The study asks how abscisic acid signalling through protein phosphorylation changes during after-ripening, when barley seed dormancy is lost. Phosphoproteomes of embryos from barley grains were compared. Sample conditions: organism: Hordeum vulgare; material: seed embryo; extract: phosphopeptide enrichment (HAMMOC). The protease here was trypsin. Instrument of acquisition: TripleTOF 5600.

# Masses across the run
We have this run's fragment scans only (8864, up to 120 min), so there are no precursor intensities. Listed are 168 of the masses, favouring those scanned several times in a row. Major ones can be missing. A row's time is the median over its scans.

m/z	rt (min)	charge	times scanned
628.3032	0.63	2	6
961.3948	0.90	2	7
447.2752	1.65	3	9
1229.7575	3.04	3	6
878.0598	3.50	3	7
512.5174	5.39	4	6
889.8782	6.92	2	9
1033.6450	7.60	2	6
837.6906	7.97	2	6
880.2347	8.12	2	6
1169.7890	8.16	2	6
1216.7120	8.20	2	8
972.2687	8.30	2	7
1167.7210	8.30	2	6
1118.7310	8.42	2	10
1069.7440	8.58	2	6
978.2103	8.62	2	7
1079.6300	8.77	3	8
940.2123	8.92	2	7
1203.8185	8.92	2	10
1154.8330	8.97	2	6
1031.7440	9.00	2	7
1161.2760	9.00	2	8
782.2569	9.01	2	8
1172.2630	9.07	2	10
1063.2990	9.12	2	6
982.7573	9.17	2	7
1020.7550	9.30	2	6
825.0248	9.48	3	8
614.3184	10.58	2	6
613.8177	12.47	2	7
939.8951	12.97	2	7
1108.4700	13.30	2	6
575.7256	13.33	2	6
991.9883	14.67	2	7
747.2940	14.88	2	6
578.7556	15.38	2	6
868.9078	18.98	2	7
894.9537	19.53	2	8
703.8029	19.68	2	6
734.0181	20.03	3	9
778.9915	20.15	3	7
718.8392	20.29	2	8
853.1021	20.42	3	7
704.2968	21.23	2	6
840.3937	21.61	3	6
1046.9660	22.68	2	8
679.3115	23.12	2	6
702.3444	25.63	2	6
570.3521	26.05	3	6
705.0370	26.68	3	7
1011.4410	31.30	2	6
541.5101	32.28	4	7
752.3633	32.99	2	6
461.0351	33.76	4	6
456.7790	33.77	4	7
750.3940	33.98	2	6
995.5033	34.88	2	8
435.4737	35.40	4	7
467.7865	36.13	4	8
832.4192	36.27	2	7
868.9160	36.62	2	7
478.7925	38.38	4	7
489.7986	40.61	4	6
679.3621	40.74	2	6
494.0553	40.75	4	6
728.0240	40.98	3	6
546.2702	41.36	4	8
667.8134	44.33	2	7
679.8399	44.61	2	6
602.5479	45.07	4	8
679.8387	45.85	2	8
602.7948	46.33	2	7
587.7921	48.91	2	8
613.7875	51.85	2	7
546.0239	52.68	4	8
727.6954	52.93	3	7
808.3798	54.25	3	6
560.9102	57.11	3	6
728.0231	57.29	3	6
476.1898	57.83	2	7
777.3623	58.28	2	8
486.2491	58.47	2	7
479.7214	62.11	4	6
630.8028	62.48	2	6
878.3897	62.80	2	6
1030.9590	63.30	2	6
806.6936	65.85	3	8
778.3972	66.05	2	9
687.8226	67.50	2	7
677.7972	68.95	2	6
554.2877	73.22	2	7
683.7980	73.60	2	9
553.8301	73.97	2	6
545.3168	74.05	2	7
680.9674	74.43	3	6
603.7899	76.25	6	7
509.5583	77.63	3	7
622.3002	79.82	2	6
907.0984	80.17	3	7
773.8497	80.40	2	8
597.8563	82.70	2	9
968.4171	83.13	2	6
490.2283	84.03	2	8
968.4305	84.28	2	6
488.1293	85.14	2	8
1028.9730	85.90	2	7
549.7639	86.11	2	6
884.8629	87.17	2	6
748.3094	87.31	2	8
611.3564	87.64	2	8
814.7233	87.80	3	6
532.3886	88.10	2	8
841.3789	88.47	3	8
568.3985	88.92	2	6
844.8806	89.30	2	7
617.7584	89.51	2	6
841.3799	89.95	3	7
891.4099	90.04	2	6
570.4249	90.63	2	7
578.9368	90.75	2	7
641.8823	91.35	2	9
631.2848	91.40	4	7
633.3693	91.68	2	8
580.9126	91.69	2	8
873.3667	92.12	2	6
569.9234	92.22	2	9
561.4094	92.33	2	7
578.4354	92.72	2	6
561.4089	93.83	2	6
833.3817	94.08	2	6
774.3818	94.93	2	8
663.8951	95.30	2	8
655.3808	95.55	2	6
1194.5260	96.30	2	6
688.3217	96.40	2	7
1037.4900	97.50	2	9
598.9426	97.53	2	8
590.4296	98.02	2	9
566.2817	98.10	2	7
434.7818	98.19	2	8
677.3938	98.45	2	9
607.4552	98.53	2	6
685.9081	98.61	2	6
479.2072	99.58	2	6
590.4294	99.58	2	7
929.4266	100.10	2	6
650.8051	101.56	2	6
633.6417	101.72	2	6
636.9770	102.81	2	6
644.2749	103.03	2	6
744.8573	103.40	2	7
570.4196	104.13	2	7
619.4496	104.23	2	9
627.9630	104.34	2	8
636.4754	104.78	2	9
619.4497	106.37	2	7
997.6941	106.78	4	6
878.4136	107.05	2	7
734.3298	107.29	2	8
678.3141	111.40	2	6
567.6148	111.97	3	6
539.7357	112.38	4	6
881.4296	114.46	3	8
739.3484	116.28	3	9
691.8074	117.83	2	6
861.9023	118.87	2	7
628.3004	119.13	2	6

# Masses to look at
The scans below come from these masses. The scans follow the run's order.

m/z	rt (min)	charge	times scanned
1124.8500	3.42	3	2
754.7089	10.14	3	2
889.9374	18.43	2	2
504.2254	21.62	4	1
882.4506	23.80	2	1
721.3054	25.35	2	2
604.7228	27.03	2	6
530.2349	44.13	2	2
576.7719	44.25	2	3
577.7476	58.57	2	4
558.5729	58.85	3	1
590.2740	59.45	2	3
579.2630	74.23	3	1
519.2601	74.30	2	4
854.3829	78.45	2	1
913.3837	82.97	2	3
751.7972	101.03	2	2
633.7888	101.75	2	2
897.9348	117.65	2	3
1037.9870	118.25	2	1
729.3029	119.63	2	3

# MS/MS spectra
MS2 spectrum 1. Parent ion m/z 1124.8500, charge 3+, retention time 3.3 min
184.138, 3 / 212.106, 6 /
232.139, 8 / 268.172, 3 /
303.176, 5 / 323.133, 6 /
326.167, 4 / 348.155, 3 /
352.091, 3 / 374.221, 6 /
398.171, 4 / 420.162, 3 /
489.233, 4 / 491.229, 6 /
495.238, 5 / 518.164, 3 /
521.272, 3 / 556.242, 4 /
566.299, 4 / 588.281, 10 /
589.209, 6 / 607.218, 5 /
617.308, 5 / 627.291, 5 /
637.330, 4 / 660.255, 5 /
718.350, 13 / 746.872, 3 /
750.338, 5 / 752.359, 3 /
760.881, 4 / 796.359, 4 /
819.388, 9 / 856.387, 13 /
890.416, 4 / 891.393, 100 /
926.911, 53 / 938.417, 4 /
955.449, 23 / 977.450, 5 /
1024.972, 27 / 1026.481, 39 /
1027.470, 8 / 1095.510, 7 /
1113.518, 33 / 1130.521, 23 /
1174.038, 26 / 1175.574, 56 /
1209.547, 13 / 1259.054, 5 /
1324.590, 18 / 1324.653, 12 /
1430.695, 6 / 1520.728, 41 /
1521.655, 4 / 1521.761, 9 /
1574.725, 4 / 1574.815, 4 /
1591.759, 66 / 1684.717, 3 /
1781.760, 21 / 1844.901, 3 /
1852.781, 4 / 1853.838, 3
Best hit: APANDSATQVASPNPVAPSS(ph)PSAPTSATTQDAAGR
Match confidence: strong, 85%
Competing matches: APANDSATQVASPNPVAPS(ph)SPSAPTSATTQDAAGR - very weak, 10%
The fragments leave the site open.
Peaks accounted for (first sequence): 232.139 (y2), 303.176 (y3), 374.221 (y4), 489.233 (y5), 617.308 (y6), 718.350 (y7), 819.388 (y8), 890.416 (y9), 977.450 (y10), 1175.574 (y12), 588.281 (y12^2), 1430.695 (y15), 1684.717 (y17), 1781.760 (y18), 891.393 (y18^2), 1852.781 (y19), 926.911 (y19^2), 1024.972 (y21^2), 1130.521 (y23^2), 1174.038 (y24^2), 1209.547 (y25^2), 556.242 (b6), 856.387 (b9), 955.449 (b10), 1026.481 (b11), 1113.518 (b12), 1324.590 (b14), 1520.728 (b16), 1591.759 (b17), 1324.653 (y28-H3PO4^2), 938.417 (b10-NH3), 1095.510 (b12-H2O), 1574.725 (b17-NH3), 1844.901 (b20-H3PO4), 352.091 (PSS(ph) internal)

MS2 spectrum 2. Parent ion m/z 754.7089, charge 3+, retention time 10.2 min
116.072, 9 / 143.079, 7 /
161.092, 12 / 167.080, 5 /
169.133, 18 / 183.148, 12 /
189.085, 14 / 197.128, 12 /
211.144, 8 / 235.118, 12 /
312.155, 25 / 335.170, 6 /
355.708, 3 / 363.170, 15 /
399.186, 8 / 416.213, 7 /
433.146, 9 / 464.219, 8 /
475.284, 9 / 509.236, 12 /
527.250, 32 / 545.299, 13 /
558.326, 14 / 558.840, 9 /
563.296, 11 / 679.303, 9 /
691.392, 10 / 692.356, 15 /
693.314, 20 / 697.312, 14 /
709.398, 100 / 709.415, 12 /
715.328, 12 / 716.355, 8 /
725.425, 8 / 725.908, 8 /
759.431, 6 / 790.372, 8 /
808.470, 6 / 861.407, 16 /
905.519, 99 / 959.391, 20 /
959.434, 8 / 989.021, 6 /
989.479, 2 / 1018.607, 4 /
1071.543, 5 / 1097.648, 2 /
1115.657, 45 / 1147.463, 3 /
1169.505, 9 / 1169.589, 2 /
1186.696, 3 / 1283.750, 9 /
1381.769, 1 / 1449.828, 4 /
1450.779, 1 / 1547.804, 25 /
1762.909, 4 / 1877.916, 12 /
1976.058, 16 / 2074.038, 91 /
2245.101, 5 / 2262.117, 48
Best hit: STPVDSQPS(ph)PAPLPVPHQTVK
Match confidence: very strong, 99%
Peaks accounted for: 475.284 (y4), 709.398 (y6), 808.470 (y7), 905.519 (y8), 1018.607 (y9), 1115.657 (y10), 558.326 (y10^2), 1186.696 (y11), 1283.750 (y12), 1547.804 (y14), 1762.909 (y16), 1877.916 (y17), 2074.038 (y19), 189.085 (b2), 715.328 (b7), 1147.463 (b11), 691.392 (y6-H2O), 1097.648 (y10-H2O), 1449.828 (y14-H3PO4), 725.425 (y14-H3PO4^2), 1976.058 (y19-H3PO4), 697.312 (b7-H2O), 161.092 (a2), 2262.117 (precursor), 169.133 (PV-CO internal), 183.148 (PL-CO internal), 197.128 (PV internal), 211.144 (PL internal), 235.118 (PH internal), 312.155 (PVD internal), 399.186 (PVDS internal), 433.146 (PS(ph)PA internal), 527.250 (PVDSQ internal), 563.296 (PHQTV internal)

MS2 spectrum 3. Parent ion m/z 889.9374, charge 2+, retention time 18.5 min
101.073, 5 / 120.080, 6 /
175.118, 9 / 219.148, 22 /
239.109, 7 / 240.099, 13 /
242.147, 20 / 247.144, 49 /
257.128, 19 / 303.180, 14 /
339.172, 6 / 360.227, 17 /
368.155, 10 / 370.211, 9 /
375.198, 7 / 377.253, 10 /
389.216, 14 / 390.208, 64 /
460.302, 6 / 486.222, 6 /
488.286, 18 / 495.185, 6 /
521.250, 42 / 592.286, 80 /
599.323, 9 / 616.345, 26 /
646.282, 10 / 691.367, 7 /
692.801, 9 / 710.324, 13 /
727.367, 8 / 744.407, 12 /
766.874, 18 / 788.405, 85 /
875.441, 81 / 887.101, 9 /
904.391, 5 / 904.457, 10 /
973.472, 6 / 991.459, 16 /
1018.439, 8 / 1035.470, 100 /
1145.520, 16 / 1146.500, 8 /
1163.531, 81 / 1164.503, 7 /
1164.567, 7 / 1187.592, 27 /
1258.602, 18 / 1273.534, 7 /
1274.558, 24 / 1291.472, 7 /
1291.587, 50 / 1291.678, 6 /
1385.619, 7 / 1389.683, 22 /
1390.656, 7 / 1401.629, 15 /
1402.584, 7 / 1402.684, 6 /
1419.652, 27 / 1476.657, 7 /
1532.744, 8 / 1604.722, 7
Best hit: VFLQQQC(cam)SPVAMSQR
Match confidence: very strong, 99%
Peaks accounted for: 175.118 (y1), 303.180 (y2), 390.208 (y3), 521.250 (y4), 592.286 (y5), 691.367 (y6), 788.405 (y7), 875.441 (y8), 1035.470 (y9), 1163.531 (y10), 1291.587 (y11), 1419.652 (y12), 710.324 (y12^2), 1532.744 (y13), 766.874 (y13^2), 247.144 (b2), 360.227 (b3), 488.286 (b4), 616.345 (b5), 744.407 (b6), 991.459 (b8), 1187.592 (b10), 1258.602 (b11), 1389.683 (b12), 1018.439 (y9-NH3), 1145.520 (y10-H2O), 1146.500 (y10-NH3), 1274.558 (y11-NH3), 1401.629 (y12-H2O), 599.323 (b5-NH3), 727.367 (b6-NH3), 973.472 (b8-H2O), 219.148 (a2), 370.211 (LQQ internal), 389.216 (FLQ internal), 120.080 (F immonium)

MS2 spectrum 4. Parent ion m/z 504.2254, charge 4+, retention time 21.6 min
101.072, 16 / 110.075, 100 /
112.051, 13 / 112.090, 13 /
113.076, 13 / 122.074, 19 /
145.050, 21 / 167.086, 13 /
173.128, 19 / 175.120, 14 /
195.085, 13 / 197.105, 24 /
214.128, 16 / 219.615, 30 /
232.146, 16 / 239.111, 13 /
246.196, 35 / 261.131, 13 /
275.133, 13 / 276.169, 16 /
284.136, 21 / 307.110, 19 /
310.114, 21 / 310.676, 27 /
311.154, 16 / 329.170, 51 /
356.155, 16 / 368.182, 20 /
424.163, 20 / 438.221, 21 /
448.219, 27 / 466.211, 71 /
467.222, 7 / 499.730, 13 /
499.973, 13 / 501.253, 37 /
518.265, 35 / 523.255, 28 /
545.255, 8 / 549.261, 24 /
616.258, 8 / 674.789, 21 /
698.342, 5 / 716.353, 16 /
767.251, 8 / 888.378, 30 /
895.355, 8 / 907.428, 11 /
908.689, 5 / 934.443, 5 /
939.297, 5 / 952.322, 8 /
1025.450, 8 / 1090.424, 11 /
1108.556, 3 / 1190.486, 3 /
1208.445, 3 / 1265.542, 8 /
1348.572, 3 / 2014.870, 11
Best hit: GRDHTVSATHGDM(ox)DQNTR
Match confidence: very strong, 99%
Peaks accounted for: 175.120 (y1), 276.169 (y2), 518.265 (y4), 895.355 (y7), 1190.486 (y10), 1348.572 (y12), 674.789 (y12^2), 214.128 (b2), 466.211 (b4), 284.136 (b5^2), 616.258 (y5-NH3), 888.378 (y8-CH4SO), 197.105 (b2-NH3), 549.261 (b5-H2O), 275.133 (b5-H2O^2), 368.182 (b7-H2O^2), 907.428 (b9-H2O), 438.221 (a4), 499.730 (precursor-H2O^4), 499.973 (precursor-NH3^4), 310.114 (HGD internal), 101.072 (Q immonium)

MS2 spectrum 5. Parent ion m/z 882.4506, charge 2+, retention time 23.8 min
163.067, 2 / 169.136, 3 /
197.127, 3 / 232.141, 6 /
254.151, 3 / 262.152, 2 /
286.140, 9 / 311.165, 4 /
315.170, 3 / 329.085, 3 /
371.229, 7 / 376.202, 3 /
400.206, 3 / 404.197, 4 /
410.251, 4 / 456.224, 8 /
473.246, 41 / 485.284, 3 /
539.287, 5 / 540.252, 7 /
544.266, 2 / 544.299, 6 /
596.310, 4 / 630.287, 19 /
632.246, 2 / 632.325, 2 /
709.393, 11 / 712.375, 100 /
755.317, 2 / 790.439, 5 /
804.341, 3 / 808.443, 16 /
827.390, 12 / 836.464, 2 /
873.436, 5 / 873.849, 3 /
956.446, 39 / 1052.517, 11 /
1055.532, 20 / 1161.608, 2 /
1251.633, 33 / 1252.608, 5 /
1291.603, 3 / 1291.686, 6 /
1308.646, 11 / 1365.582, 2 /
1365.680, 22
Best hit: LGDLGGPVVEDPAAPNSR
Match confidence: very strong, 99%
Peaks accounted for: 262.152 (y2), 473.246 (y4), 712.375 (y7), 827.390 (y8), 956.446 (y9), 1055.532 (y10), 1251.633 (y12), 1308.646 (y13), 1365.680 (y14), 286.140 (b3), 709.393 (b8), 808.443 (b9), 1052.517 (b11), 456.224 (y4-NH3), 790.439 (b9-H2O), 873.436 (precursor-H2O^2), 169.136 (PV-CO internal), 197.127 (PV internal), 254.151 (GPV internal)

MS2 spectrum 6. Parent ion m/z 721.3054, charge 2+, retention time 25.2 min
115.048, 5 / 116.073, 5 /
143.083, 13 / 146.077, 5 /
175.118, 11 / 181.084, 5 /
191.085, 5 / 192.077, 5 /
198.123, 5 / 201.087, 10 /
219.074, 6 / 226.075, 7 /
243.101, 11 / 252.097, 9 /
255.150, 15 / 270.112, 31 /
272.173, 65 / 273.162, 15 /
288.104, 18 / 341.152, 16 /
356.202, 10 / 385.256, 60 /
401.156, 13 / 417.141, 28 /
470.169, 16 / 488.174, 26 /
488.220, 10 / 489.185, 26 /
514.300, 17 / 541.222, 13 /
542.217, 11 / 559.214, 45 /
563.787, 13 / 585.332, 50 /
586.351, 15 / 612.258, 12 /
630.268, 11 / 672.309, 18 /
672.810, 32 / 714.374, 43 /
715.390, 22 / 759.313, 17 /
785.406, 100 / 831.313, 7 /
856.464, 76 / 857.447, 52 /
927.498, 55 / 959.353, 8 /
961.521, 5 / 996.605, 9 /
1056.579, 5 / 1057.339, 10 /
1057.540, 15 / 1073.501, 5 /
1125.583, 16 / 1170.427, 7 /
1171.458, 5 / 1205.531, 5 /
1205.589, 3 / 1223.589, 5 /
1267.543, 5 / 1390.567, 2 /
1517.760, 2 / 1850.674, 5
Best hit: SMS(ph)EAAAEAELPR
Match confidence: strong, 85%
Competing matches: S(ph)MSEAAAEAELPR - very weak, 10%
The fragments leave the site open.
Peaks accounted for (first sequence): 175.118 (y1), 272.173 (y2), 385.256 (y3), 514.300 (y4), 585.332 (y5), 714.374 (y6), 785.406 (y7), 856.464 (y8), 927.498 (y9), 612.258 (y11^2), 1057.339 (b10), 1170.427 (b11), 1205.531 (y11-H2O), 288.104 (b3-H3PO4), 417.141 (b4-H3PO4), 488.174 (b5-H3PO4), 559.214 (b6-H3PO4), 759.313 (b8-H3PO4), 191.085 (a2), 672.309 (precursor-H3PO4^2), 201.087 (EA internal)

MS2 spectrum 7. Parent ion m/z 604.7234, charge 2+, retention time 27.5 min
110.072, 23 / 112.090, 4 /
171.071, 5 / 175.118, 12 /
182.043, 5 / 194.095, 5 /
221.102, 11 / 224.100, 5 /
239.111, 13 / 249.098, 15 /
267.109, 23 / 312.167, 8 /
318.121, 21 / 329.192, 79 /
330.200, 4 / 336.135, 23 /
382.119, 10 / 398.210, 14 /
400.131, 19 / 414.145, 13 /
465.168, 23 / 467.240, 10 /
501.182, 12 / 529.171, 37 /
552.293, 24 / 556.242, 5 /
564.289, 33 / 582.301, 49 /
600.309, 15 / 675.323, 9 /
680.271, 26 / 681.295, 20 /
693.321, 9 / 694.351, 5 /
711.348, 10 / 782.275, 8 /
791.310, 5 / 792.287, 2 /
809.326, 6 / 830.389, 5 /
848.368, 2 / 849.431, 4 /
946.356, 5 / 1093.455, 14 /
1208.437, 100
Best hit: DM(ox)HEPSS(ph)PGR
Match confidence: strong, 95%
Peaks accounted for: 175.118 (y1), 329.192 (y3), 680.271 (y6), 809.326 (y7), 400.131 (b3), 529.171 (b4), 312.167 (y3-NH3), 398.210 (y4-H3PO4), 582.301 (y6-H3PO4), 711.348 (y7-H3PO4), 791.310 (y7-H2O), 792.287 (y7-NH3), 382.119 (b3-H2O), 465.168 (b4-CH4SO), 782.275 (b7-H3PO4), 1208.437 (precursor), 239.111 (HE-CO internal), 249.098 (HE-H2O internal), 267.109 (HE internal), 414.145 (M(ox)HE internal), 110.072 (H immonium)

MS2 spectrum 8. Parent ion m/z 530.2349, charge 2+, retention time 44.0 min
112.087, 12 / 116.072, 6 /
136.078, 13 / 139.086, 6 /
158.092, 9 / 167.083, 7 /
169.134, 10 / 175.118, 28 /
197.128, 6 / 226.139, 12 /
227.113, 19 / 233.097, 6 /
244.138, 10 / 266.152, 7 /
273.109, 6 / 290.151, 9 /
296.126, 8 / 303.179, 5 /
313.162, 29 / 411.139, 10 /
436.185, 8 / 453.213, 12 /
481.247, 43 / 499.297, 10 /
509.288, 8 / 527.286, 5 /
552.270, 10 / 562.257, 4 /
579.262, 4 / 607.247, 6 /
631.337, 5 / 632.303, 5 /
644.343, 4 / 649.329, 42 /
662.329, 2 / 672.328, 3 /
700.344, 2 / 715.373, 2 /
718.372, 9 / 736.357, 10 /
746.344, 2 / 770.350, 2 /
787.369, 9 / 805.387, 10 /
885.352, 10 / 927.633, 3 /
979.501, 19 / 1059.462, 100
Best hit: SRS(ph)PVYDR
Match confidence: strong, 85%
Competing matches: S(ph)RSPVYDR - very weak, 15%
The fragments leave the site open.
Peaks accounted for (first sequence): 175.118 (y1), 290.151 (y2), 453.213 (y3), 552.270 (y4), 649.329 (y5), 244.138 (b2), 411.139 (b3), 885.352 (b7), 158.092 (y1-NH3), 436.185 (y3-NH3), 632.303 (y5-NH3), 227.113 (b2-NH3), 313.162 (b3-H3PO4), 509.288 (b5-H3PO4), 787.369 (b7-H3PO4), 481.247 (precursor-H3PO4^2), 1059.462 (precursor), 169.134 (PV-CO internal), 197.128 (PV internal), 112.087 (R-NH3 immonium), 136.078 (Y immonium)

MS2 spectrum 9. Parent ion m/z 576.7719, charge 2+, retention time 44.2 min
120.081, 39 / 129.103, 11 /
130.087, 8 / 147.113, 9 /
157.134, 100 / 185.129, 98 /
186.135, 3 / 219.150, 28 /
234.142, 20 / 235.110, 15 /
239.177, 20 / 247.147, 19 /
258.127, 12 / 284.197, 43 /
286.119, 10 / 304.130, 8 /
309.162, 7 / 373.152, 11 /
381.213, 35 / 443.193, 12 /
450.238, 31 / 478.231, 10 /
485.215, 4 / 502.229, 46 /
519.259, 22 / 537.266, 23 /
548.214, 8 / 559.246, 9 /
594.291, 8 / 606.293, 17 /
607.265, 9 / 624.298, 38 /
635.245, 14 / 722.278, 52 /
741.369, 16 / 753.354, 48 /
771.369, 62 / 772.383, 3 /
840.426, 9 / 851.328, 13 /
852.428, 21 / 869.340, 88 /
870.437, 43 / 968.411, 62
Best hit: ALVFSSS(ph)FSK
Match confidence: strong, 90%
Competing matches: ALVFSSSFS(ph)K - very weak, 5%
The fragments leave the site open.
Peaks accounted for (first sequence): 147.113 (y1), 234.142 (y2), 381.213 (y3), 548.214 (y4), 635.245 (y5), 722.278 (y6), 869.340 (y7), 968.411 (y8), 185.129 (b2), 284.197 (b3), 129.103 (y1-H2O), 130.087 (y1-NH3), 450.238 (y4-H3PO4), 537.266 (y5-H3PO4), 624.298 (y6-H3PO4), 771.369 (y7-H3PO4), 851.328 (y7-H2O), 870.437 (y8-H3PO4), 157.134 (a2), 235.110 (FS internal), 120.081 (F immonium)

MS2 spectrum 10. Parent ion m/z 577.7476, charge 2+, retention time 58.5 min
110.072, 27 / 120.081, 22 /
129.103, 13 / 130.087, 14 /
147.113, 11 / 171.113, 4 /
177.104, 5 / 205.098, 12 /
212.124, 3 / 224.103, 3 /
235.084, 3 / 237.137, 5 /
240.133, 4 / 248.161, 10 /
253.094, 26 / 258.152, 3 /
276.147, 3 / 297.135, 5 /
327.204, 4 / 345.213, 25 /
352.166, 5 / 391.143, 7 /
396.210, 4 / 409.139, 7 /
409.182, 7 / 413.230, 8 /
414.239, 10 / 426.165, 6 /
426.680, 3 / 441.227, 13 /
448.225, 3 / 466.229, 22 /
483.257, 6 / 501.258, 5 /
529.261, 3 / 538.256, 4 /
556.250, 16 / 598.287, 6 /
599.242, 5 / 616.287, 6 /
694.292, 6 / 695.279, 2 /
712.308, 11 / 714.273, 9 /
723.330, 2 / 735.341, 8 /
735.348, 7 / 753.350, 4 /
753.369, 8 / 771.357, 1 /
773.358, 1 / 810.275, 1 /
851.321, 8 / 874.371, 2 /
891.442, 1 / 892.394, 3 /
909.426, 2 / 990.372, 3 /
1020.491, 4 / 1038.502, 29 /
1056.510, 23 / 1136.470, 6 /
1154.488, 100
Best hit: FGVHDSS(ph)PTK
Match confidence: strong, 95%
Peaks accounted for: 147.113 (y1), 248.161 (y2), 345.213 (y3), 599.242 (y5), 714.273 (y6), 851.321 (y7), 426.165 (y7^2), 205.098 (b2), 441.227 (b4), 556.250 (b5), 810.275 (b7), 129.103 (y1-H2O), 130.087 (y1-NH3), 327.204 (y3-H2O), 414.239 (y4-H3PO4), 501.258 (y5-H3PO4), 616.287 (y6-H3PO4), 753.350 (y7-H3PO4), 909.426 (y9-H3PO4), 712.308 (b7-H3PO4), 990.372 (b9-H2O), 177.104 (a2), 413.230 (a4), 1154.488 (precursor), 409.182 (GVHD internal), 110.072 (H immonium), 120.081 (F immonium)

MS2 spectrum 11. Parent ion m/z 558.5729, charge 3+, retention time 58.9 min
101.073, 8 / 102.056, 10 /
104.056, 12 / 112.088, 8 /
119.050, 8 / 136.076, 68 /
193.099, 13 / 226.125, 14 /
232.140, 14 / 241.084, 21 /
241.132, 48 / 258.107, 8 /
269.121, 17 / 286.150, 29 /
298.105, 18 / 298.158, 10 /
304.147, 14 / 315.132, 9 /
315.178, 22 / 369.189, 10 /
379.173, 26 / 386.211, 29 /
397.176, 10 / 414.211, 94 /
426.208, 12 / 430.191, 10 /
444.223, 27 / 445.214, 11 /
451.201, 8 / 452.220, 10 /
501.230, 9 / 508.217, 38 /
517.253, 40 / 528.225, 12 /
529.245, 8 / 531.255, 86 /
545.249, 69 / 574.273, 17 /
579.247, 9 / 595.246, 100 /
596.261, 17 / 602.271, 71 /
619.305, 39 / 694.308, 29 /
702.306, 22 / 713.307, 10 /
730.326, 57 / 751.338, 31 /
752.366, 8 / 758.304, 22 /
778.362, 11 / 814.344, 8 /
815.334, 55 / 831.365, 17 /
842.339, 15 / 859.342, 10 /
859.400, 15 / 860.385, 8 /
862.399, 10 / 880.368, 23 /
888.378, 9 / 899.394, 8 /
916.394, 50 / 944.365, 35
Best hit: REQMGQEGYSEM(ox)GR
Match confidence: very strong, 99%
Peaks accounted for: 232.140 (y2), 379.173 (y3), 508.217 (y4), 595.246 (y5), 758.304 (y6), 815.334 (y7), 944.365 (y8), 286.150 (b2), 414.211 (b3), 545.249 (b4), 602.271 (b5), 730.326 (b6), 430.191 (b7^2), 916.394 (b8), 315.178 (y3-CH4SO), 531.255 (y5-CH4SO), 751.338 (y7-CH4SO), 269.121 (b2-NH3), 397.176 (b3-NH3), 528.225 (b4-NH3), 713.307 (b6-NH3), 842.339 (b7-NH3), 386.211 (a3), 517.253 (a4), 574.273 (a5), 258.107 (EQ internal), 315.132 (GQE internal), 102.056 (E immonium), 112.088 (R-NH3 immonium), 136.076 (Y immonium)

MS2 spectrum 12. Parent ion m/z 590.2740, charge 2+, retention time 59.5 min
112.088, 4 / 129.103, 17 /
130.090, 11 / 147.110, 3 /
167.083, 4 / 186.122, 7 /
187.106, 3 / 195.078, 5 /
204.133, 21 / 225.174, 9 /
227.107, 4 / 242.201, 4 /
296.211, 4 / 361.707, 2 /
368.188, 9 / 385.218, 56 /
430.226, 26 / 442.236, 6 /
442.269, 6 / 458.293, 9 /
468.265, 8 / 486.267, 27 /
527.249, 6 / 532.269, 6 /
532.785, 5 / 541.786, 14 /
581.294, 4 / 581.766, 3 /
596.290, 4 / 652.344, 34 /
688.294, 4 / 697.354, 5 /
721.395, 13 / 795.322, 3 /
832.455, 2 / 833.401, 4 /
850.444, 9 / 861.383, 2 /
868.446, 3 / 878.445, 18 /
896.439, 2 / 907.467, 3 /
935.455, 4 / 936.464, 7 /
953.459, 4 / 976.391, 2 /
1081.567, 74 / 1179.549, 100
Best hit: RLDTPS(ph)PEGK
Match confidence: very strong, 99%
Peaks accounted for: 147.110 (y1), 204.133 (y2), 430.226 (y4), 795.322 (y7), 385.218 (b3), 486.267 (b4), 129.103 (y1-H2O), 186.122 (y2-H2O), 187.106 (y2-NH3), 697.354 (y7-H3PO4), 368.188 (b3-NH3), 652.344 (b6-H3PO4), 935.455 (b9-H3PO4), 112.088 (R-NH3 immonium)

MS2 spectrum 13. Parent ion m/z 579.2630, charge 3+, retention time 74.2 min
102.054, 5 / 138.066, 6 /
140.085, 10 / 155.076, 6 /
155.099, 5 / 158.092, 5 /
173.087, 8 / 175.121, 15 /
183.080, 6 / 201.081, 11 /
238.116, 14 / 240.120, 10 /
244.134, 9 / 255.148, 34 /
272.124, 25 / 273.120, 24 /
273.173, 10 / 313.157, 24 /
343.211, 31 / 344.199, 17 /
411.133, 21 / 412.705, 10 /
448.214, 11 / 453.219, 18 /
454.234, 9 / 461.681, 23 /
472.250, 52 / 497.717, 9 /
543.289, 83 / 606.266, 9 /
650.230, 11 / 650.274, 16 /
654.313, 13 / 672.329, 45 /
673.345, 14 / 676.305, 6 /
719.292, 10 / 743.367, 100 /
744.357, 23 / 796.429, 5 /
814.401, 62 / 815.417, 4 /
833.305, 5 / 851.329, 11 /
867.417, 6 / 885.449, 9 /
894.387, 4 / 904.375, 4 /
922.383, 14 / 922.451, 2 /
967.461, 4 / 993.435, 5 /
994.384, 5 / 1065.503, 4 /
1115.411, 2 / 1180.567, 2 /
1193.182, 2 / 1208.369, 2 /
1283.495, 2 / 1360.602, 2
Best hit: SRS(ph)PAASNAAAEAEAPR
Match confidence: strong, 85%
Competing matches: S(ph)RSPAASNAAAEAEAPR - very weak, 10%
The fragments leave the site open.
Peaks accounted for (first sequence): 175.121 (y1), 343.211 (y3), 472.250 (y4), 543.289 (y5), 672.329 (y6), 743.367 (y7), 814.401 (y8), 885.449 (y9), 411.133 (b3), 650.274 (b6), 851.329 (b8), 922.383 (b9), 993.435 (b10), 158.092 (y1-NH3), 255.148 (y2-NH3), 454.234 (y4-H2O), 654.313 (y6-H2O), 867.417 (y9-H2O), 313.157 (b3-H3PO4), 719.292 (b7-H2O), 904.375 (b9-H2O), 412.705 (b9-H3PO4^2), 448.214 (b10-H3PO4^2), 894.387 (a9), 272.124 (AAE internal), 273.120 (ASN internal), 102.054 (E immonium)

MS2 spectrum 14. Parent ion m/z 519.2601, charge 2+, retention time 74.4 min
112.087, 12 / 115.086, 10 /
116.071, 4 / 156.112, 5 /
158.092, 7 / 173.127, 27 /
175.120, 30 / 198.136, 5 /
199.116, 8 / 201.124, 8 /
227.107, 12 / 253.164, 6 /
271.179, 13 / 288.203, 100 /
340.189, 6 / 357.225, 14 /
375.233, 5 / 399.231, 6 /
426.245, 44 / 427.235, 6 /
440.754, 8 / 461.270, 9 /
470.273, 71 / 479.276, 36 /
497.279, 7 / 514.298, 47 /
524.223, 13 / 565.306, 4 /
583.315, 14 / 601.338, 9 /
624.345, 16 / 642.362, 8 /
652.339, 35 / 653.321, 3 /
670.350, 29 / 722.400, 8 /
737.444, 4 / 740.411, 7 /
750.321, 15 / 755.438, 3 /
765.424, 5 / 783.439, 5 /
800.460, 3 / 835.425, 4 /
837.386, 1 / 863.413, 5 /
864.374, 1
Best hit: LSS(ph)RPELR
Match confidence: moderate, 70%
Peaks accounted for: 175.120 (y1), 288.203 (y2), 514.298 (y4), 837.386 (y6), 201.124 (b2), 524.223 (b4), 750.321 (b6), 863.413 (b7), 158.092 (y1-NH3), 271.179 (y2-NH3), 399.231 (y3-H2O), 497.279 (y4-NH3), 426.245 (b4-H3PO4), 652.339 (b6-H3PO4), 765.424 (b7-H3PO4), 173.127 (a2), 470.273 (precursor-H3PO4^2), 340.189 (PEL internal), 112.087 (R-NH3 immonium)

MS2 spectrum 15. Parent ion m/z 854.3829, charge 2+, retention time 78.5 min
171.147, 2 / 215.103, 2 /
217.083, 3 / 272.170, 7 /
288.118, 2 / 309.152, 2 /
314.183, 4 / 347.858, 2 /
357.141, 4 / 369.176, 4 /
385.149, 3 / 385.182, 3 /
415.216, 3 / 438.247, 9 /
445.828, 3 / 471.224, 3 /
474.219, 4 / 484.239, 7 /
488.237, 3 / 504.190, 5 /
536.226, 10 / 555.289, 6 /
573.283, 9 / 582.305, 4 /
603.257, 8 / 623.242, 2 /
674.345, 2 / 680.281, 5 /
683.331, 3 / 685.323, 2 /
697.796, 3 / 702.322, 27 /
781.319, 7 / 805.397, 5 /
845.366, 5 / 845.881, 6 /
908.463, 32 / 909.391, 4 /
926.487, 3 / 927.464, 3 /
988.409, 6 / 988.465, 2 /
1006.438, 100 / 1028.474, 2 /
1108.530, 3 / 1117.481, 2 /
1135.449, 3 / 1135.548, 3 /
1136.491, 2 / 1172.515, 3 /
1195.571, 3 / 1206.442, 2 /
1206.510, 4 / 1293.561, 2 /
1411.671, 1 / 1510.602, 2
Best hit: VVDTSAEPGATGSPS(ph)PR
Match confidence: strong, 95%
Peaks accounted for: 272.170 (y2), 536.226 (y4), 623.242 (y5), 680.281 (y6), 781.319 (y7), 909.391 (y9), 1006.438 (y10), 1135.449 (y11), 1206.510 (y12), 1293.561 (y13), 697.796 (y14^2), 415.216 (b4), 573.283 (b6), 702.322 (b7), 1028.474 (b11), 1172.515 (b13), 438.247 (y4-H3PO4), 582.305 (y6-H3PO4), 683.331 (y7-H3PO4), 908.463 (y10-H3PO4), 988.409 (y10-H2O), 1117.481 (y11-H2O), 1108.530 (y12-H3PO4), 1195.571 (y13-H3PO4), 1411.671 (y15-H3PO4), 484.239 (b5-H2O), 171.147 (a2), 805.397 (precursor-H3PO4^2), 845.366 (precursor-H2O^2), 845.881 (precursor-NH3^2), 215.103 (VD internal), 217.083 (DT internal), 288.118 (SAE internal)

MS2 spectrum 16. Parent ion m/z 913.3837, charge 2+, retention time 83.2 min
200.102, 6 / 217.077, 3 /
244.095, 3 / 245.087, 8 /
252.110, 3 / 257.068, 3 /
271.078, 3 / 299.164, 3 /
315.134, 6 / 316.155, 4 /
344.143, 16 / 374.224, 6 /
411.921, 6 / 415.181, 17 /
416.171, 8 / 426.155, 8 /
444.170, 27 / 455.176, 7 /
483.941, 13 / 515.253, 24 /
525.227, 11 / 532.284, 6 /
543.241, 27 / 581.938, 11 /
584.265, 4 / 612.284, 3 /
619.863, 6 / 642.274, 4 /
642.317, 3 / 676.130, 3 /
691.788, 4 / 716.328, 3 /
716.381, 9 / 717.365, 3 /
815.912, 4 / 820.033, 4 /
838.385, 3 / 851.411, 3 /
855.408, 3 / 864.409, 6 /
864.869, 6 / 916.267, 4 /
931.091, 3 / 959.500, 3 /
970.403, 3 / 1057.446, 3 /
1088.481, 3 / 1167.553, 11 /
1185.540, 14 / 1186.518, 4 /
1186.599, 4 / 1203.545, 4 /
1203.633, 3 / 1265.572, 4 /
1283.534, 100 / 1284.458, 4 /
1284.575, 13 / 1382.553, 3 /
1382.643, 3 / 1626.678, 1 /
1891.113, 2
Best hit: AQDEVPESSS(ph)PSSAAAGR
Match confidence: moderate, 70%
Competing matches: AQDEVPESS(ph)SPSSAAAGR - very weak, 25%
The fragments leave the site open.
Peaks accounted for (first sequence): 374.224 (y4), 532.284 (y6), 716.381 (y8), 970.403 (y10), 1057.446 (y11), 1283.534 (y13), 642.274 (y13^2), 691.788 (y14^2), 1626.678 (y16), 200.102 (b2), 315.134 (b3), 444.170 (b4), 543.241 (b5), 515.253 (y6-NH3), 1088.481 (y12-H3PO4), 1185.540 (y13-H3PO4), 426.155 (b4-H2O), 525.227 (b5-H2O), 864.409 (precursor-H3PO4^2), 244.095 (QD internal)

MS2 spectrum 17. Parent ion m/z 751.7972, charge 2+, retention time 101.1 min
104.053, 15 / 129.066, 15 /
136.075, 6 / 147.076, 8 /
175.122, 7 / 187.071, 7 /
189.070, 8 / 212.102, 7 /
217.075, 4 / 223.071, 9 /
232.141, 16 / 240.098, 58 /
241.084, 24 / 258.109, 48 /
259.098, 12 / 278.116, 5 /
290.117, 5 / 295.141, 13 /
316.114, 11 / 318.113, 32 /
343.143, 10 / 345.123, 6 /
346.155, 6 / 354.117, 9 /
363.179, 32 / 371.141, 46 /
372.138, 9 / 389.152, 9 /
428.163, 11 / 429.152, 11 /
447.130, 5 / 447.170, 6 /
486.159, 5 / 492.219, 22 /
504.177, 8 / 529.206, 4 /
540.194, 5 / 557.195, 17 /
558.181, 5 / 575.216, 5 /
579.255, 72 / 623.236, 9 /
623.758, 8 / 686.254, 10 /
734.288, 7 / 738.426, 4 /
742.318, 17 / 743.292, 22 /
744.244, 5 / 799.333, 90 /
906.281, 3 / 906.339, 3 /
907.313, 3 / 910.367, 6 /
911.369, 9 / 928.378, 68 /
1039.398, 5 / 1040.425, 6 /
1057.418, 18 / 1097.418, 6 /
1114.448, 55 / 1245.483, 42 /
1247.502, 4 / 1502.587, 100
Best hit: EQMGEEGYSEMGR
Match confidence: very strong, 99%
Peaks accounted for: 175.122 (y1), 232.141 (y2), 363.179 (y3), 492.219 (y4), 579.255 (y5), 742.318 (y6), 799.333 (y7), 928.378 (y8), 1057.418 (y9), 1114.448 (y10), 1245.483 (y11), 623.236 (y11^2), 258.109 (b2), 389.152 (b3), 575.216 (b5), 346.155 (y3-NH3), 910.367 (y8-H2O), 911.369 (y8-NH3), 1039.398 (y9-H2O), 1097.418 (y10-NH3), 240.098 (b2-H2O), 241.084 (b2-NH3), 371.141 (b3-H2O), 428.163 (b4-H2O), 429.152 (b4-NH3), 557.195 (b5-H2O), 558.181 (b5-NH3), 686.254 (b6-H2O), 744.244 (b7-NH3), 906.339 (b8-H2O), 907.313 (b8-NH3), 743.292 (precursor-NH3^2), 1502.587 (precursor), 187.071 (GE internal), 189.070 (MG internal), 316.114 (GEE internal), 318.113 (MGE internal), 104.053 (M immonium), 136.075 (Y immonium)

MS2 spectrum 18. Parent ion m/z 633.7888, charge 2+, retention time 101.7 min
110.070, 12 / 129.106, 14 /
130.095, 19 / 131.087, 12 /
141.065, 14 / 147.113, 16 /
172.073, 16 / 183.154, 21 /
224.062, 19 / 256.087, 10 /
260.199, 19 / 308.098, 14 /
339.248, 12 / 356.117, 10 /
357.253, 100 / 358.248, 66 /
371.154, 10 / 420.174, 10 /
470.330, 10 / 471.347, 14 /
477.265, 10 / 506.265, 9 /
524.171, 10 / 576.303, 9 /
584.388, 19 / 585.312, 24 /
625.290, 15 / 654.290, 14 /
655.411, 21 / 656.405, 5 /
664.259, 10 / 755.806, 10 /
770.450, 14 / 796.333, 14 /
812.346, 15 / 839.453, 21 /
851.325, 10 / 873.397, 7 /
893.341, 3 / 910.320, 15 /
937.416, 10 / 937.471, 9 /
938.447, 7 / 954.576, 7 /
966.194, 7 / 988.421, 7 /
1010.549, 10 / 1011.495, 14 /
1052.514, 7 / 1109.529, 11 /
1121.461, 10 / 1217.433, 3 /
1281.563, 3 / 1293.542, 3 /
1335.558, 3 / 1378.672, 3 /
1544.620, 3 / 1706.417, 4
Best hit: ASGNS(ph)DANLPLK
Match confidence: moderate, 75%
Competing matches: AS(ph)GNSDANLPLK - very weak, 25%
The fragments leave the site open.
Peaks accounted for (first sequence): 147.113 (y1), 260.199 (y2), 357.253 (y3), 470.330 (y4), 584.388 (y5), 655.411 (y6), 770.450 (y7), 910.320 (b9), 839.453 (y8-H3PO4), 477.265 (y9-H3PO4^2), 141.065 (b2-H2O), 812.346 (b9-H3PO4)

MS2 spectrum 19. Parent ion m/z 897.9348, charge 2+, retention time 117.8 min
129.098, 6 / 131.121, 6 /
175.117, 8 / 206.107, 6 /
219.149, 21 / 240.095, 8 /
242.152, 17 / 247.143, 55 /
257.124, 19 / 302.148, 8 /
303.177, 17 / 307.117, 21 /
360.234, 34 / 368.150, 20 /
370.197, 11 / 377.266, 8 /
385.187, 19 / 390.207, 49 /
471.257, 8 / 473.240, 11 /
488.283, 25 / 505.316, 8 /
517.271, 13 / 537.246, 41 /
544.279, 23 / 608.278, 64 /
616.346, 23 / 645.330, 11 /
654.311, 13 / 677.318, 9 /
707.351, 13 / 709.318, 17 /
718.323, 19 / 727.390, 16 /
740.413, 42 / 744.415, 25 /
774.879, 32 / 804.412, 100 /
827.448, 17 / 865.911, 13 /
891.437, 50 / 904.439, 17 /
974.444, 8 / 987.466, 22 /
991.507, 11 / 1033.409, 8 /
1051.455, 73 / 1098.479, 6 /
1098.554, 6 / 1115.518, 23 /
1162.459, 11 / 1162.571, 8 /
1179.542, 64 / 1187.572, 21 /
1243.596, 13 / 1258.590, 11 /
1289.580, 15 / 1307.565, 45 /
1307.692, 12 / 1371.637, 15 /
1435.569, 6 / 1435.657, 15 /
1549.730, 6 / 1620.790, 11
Against scan 3, the neutral mass is about 15.99 Da heavier. Recurring here: scan 3's b3, b4, b5, b6, b10, y1, y2 and y3. Shifted by that mass: scan 3's y4 to 537.246, y5 to 608.278, y6 to 707.351, y7 to 804.412, y8 to 891.437.
Best hit: VFLQQQC(cam)SPVAM(ox)SQR
Match confidence: very strong, 99%
Peaks accounted for: 175.117 (y1), 303.177 (y2), 390.207 (y3), 537.246 (y4), 608.278 (y5), 707.351 (y6), 804.412 (y7), 891.437 (y8), 1051.455 (y9), 1179.542 (y10), 1307.565 (y11), 1435.657 (y12), 718.323 (y12^2), 774.879 (y13^2), 247.143 (b2), 360.234 (b3), 488.283 (b4), 616.346 (b5), 744.415 (b6), 904.439 (b7), 1187.572 (b10), 987.466 (y9-CH4SO), 1289.580 (y11-H2O), 1371.637 (y12-CH4SO), 709.318 (y12-H2O^2), 471.257 (b4-NH3), 727.390 (b6-NH3), 974.444 (b8-NH3), 219.149 (a2), 242.152 (LQ internal), 257.124 (QQ internal)

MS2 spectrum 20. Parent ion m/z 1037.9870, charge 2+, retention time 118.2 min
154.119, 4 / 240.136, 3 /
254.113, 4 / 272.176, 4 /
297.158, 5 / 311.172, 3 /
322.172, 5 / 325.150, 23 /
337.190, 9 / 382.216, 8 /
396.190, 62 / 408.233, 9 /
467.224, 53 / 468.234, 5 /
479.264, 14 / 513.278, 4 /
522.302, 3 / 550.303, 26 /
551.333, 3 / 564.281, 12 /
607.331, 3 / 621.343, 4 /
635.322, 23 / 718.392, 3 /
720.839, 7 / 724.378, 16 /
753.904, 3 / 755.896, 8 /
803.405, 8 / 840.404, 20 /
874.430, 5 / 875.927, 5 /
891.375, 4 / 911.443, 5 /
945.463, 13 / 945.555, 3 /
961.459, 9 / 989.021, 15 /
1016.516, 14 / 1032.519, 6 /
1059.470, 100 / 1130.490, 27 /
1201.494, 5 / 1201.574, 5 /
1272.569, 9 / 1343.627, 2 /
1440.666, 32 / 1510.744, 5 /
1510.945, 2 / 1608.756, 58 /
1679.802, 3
Best hit: (pyro)-QAAAAAPAPAAAAPAS(ph)PGGGPSPR
Match confidence: very strong, 99%
Peaks accounted for: 272.176 (y2), 513.278 (y5), 724.378 (y8), 891.375 (y9), 1059.470 (y11), 1130.490 (y12), 1272.569 (y14), 1343.627 (y15), 1440.666 (y16), 720.839 (y16^2), 1608.756 (y18), 1679.802 (y19), 840.404 (y19^2), 875.927 (y20^2), 911.443 (y21^2), 254.113 (b3), 325.150 (b4), 396.190 (b5), 467.224 (b6), 564.281 (b7), 635.322 (b8), 803.405 (b10), 874.430 (b11), 945.463 (b12), 1016.516 (b13), 1032.519 (y12-H3PO4), 755.896 (y18-H3PO4^2), 297.158 (a4), 240.136 (AAP internal), 311.172 (AAAP internal), 337.190 (APAP internal), 479.264 (PAPAAA internal)

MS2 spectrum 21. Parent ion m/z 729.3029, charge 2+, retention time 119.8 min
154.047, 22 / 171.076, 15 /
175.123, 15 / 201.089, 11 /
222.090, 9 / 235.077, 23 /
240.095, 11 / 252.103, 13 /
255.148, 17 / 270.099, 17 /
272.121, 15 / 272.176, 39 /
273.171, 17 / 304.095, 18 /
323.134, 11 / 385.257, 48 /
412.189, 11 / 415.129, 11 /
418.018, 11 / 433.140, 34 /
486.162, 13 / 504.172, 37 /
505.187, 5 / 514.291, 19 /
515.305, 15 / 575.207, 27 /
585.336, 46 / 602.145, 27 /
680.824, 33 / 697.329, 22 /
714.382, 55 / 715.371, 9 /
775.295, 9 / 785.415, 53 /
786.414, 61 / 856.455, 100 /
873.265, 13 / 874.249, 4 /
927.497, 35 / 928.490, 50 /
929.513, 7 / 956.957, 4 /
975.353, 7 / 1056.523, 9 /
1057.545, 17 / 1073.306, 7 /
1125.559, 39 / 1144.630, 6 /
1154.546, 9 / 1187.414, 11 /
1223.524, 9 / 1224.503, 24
Compared with scan 6, this peptide measures about 16.00 Da heavier. The peaks in common include that scan's y2, y3, y4, y5, y6, y7, y8 and y9.
Best hit: SM(ox)S(ph)EAAAEAELPR
Match confidence: very strong, 99%
Peaks accounted for: 272.176 (y2), 385.257 (y3), 514.291 (y4), 585.336 (y5), 714.382 (y6), 785.415 (y7), 856.455 (y8), 927.497 (y9), 1056.523 (y10), 1223.524 (y11), 235.077 (b2), 602.145 (b5), 873.265 (b8), 255.148 (y2-NH3), 1125.559 (y11-H3PO4), 171.076 (b2-CH4SO), 304.095 (b3-H3PO4), 433.140 (b4-H3PO4), 504.172 (b5-H3PO4), 575.207 (b6-H3PO4), 775.295 (b8-H3PO4), 975.353 (b10-H3PO4), 201.089 (EA internal)

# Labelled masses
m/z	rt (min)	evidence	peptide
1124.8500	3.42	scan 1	APANDSATQVASPNPVAPSS(ph)PSAPTSATTQDAAGR (site uncertain)
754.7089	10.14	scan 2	STPVDSQPS(ph)PAPLPVPHQTVK
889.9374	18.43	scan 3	VFLQQQC(cam)SPVAMSQR
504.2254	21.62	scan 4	GRDHTVSATHGDM(ox)DQNTR
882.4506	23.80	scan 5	LGDLGGPVVEDPAAPNSR
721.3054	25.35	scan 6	SMS(ph)EAAAEAELPR (site uncertain)
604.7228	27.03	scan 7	DM(ox)HEPSS(ph)PGR
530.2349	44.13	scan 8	SRS(ph)PVYDR (site uncertain)
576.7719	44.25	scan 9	ALVFSSS(ph)FSK (site uncertain)
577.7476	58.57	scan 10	FGVHDSS(ph)PTK
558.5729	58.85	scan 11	REQMGQEGYSEM(ox)GR
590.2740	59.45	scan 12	RLDTPS(ph)PEGK
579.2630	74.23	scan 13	SRS(ph)PAASNAAAEAEAPR (site uncertain)
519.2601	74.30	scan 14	LSS(ph)RPELR (uncertain)
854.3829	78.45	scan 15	VVDTSAEPGATGSPS(ph)PR
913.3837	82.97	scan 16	AQDEVPESSS(ph)PSSAAAGR (site uncertain)
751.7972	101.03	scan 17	EQMGEEGYSEMGR
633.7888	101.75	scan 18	ASGNS(ph)DANLPLK (site uncertain)
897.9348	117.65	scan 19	VFLQQQC(cam)SPVAM(ox)SQR
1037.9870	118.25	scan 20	(pyro)-QAAAAAPAPAAAAPAS(ph)PGGGPSPR
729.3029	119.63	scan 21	SM(ox)S(ph)EAAAEAELPR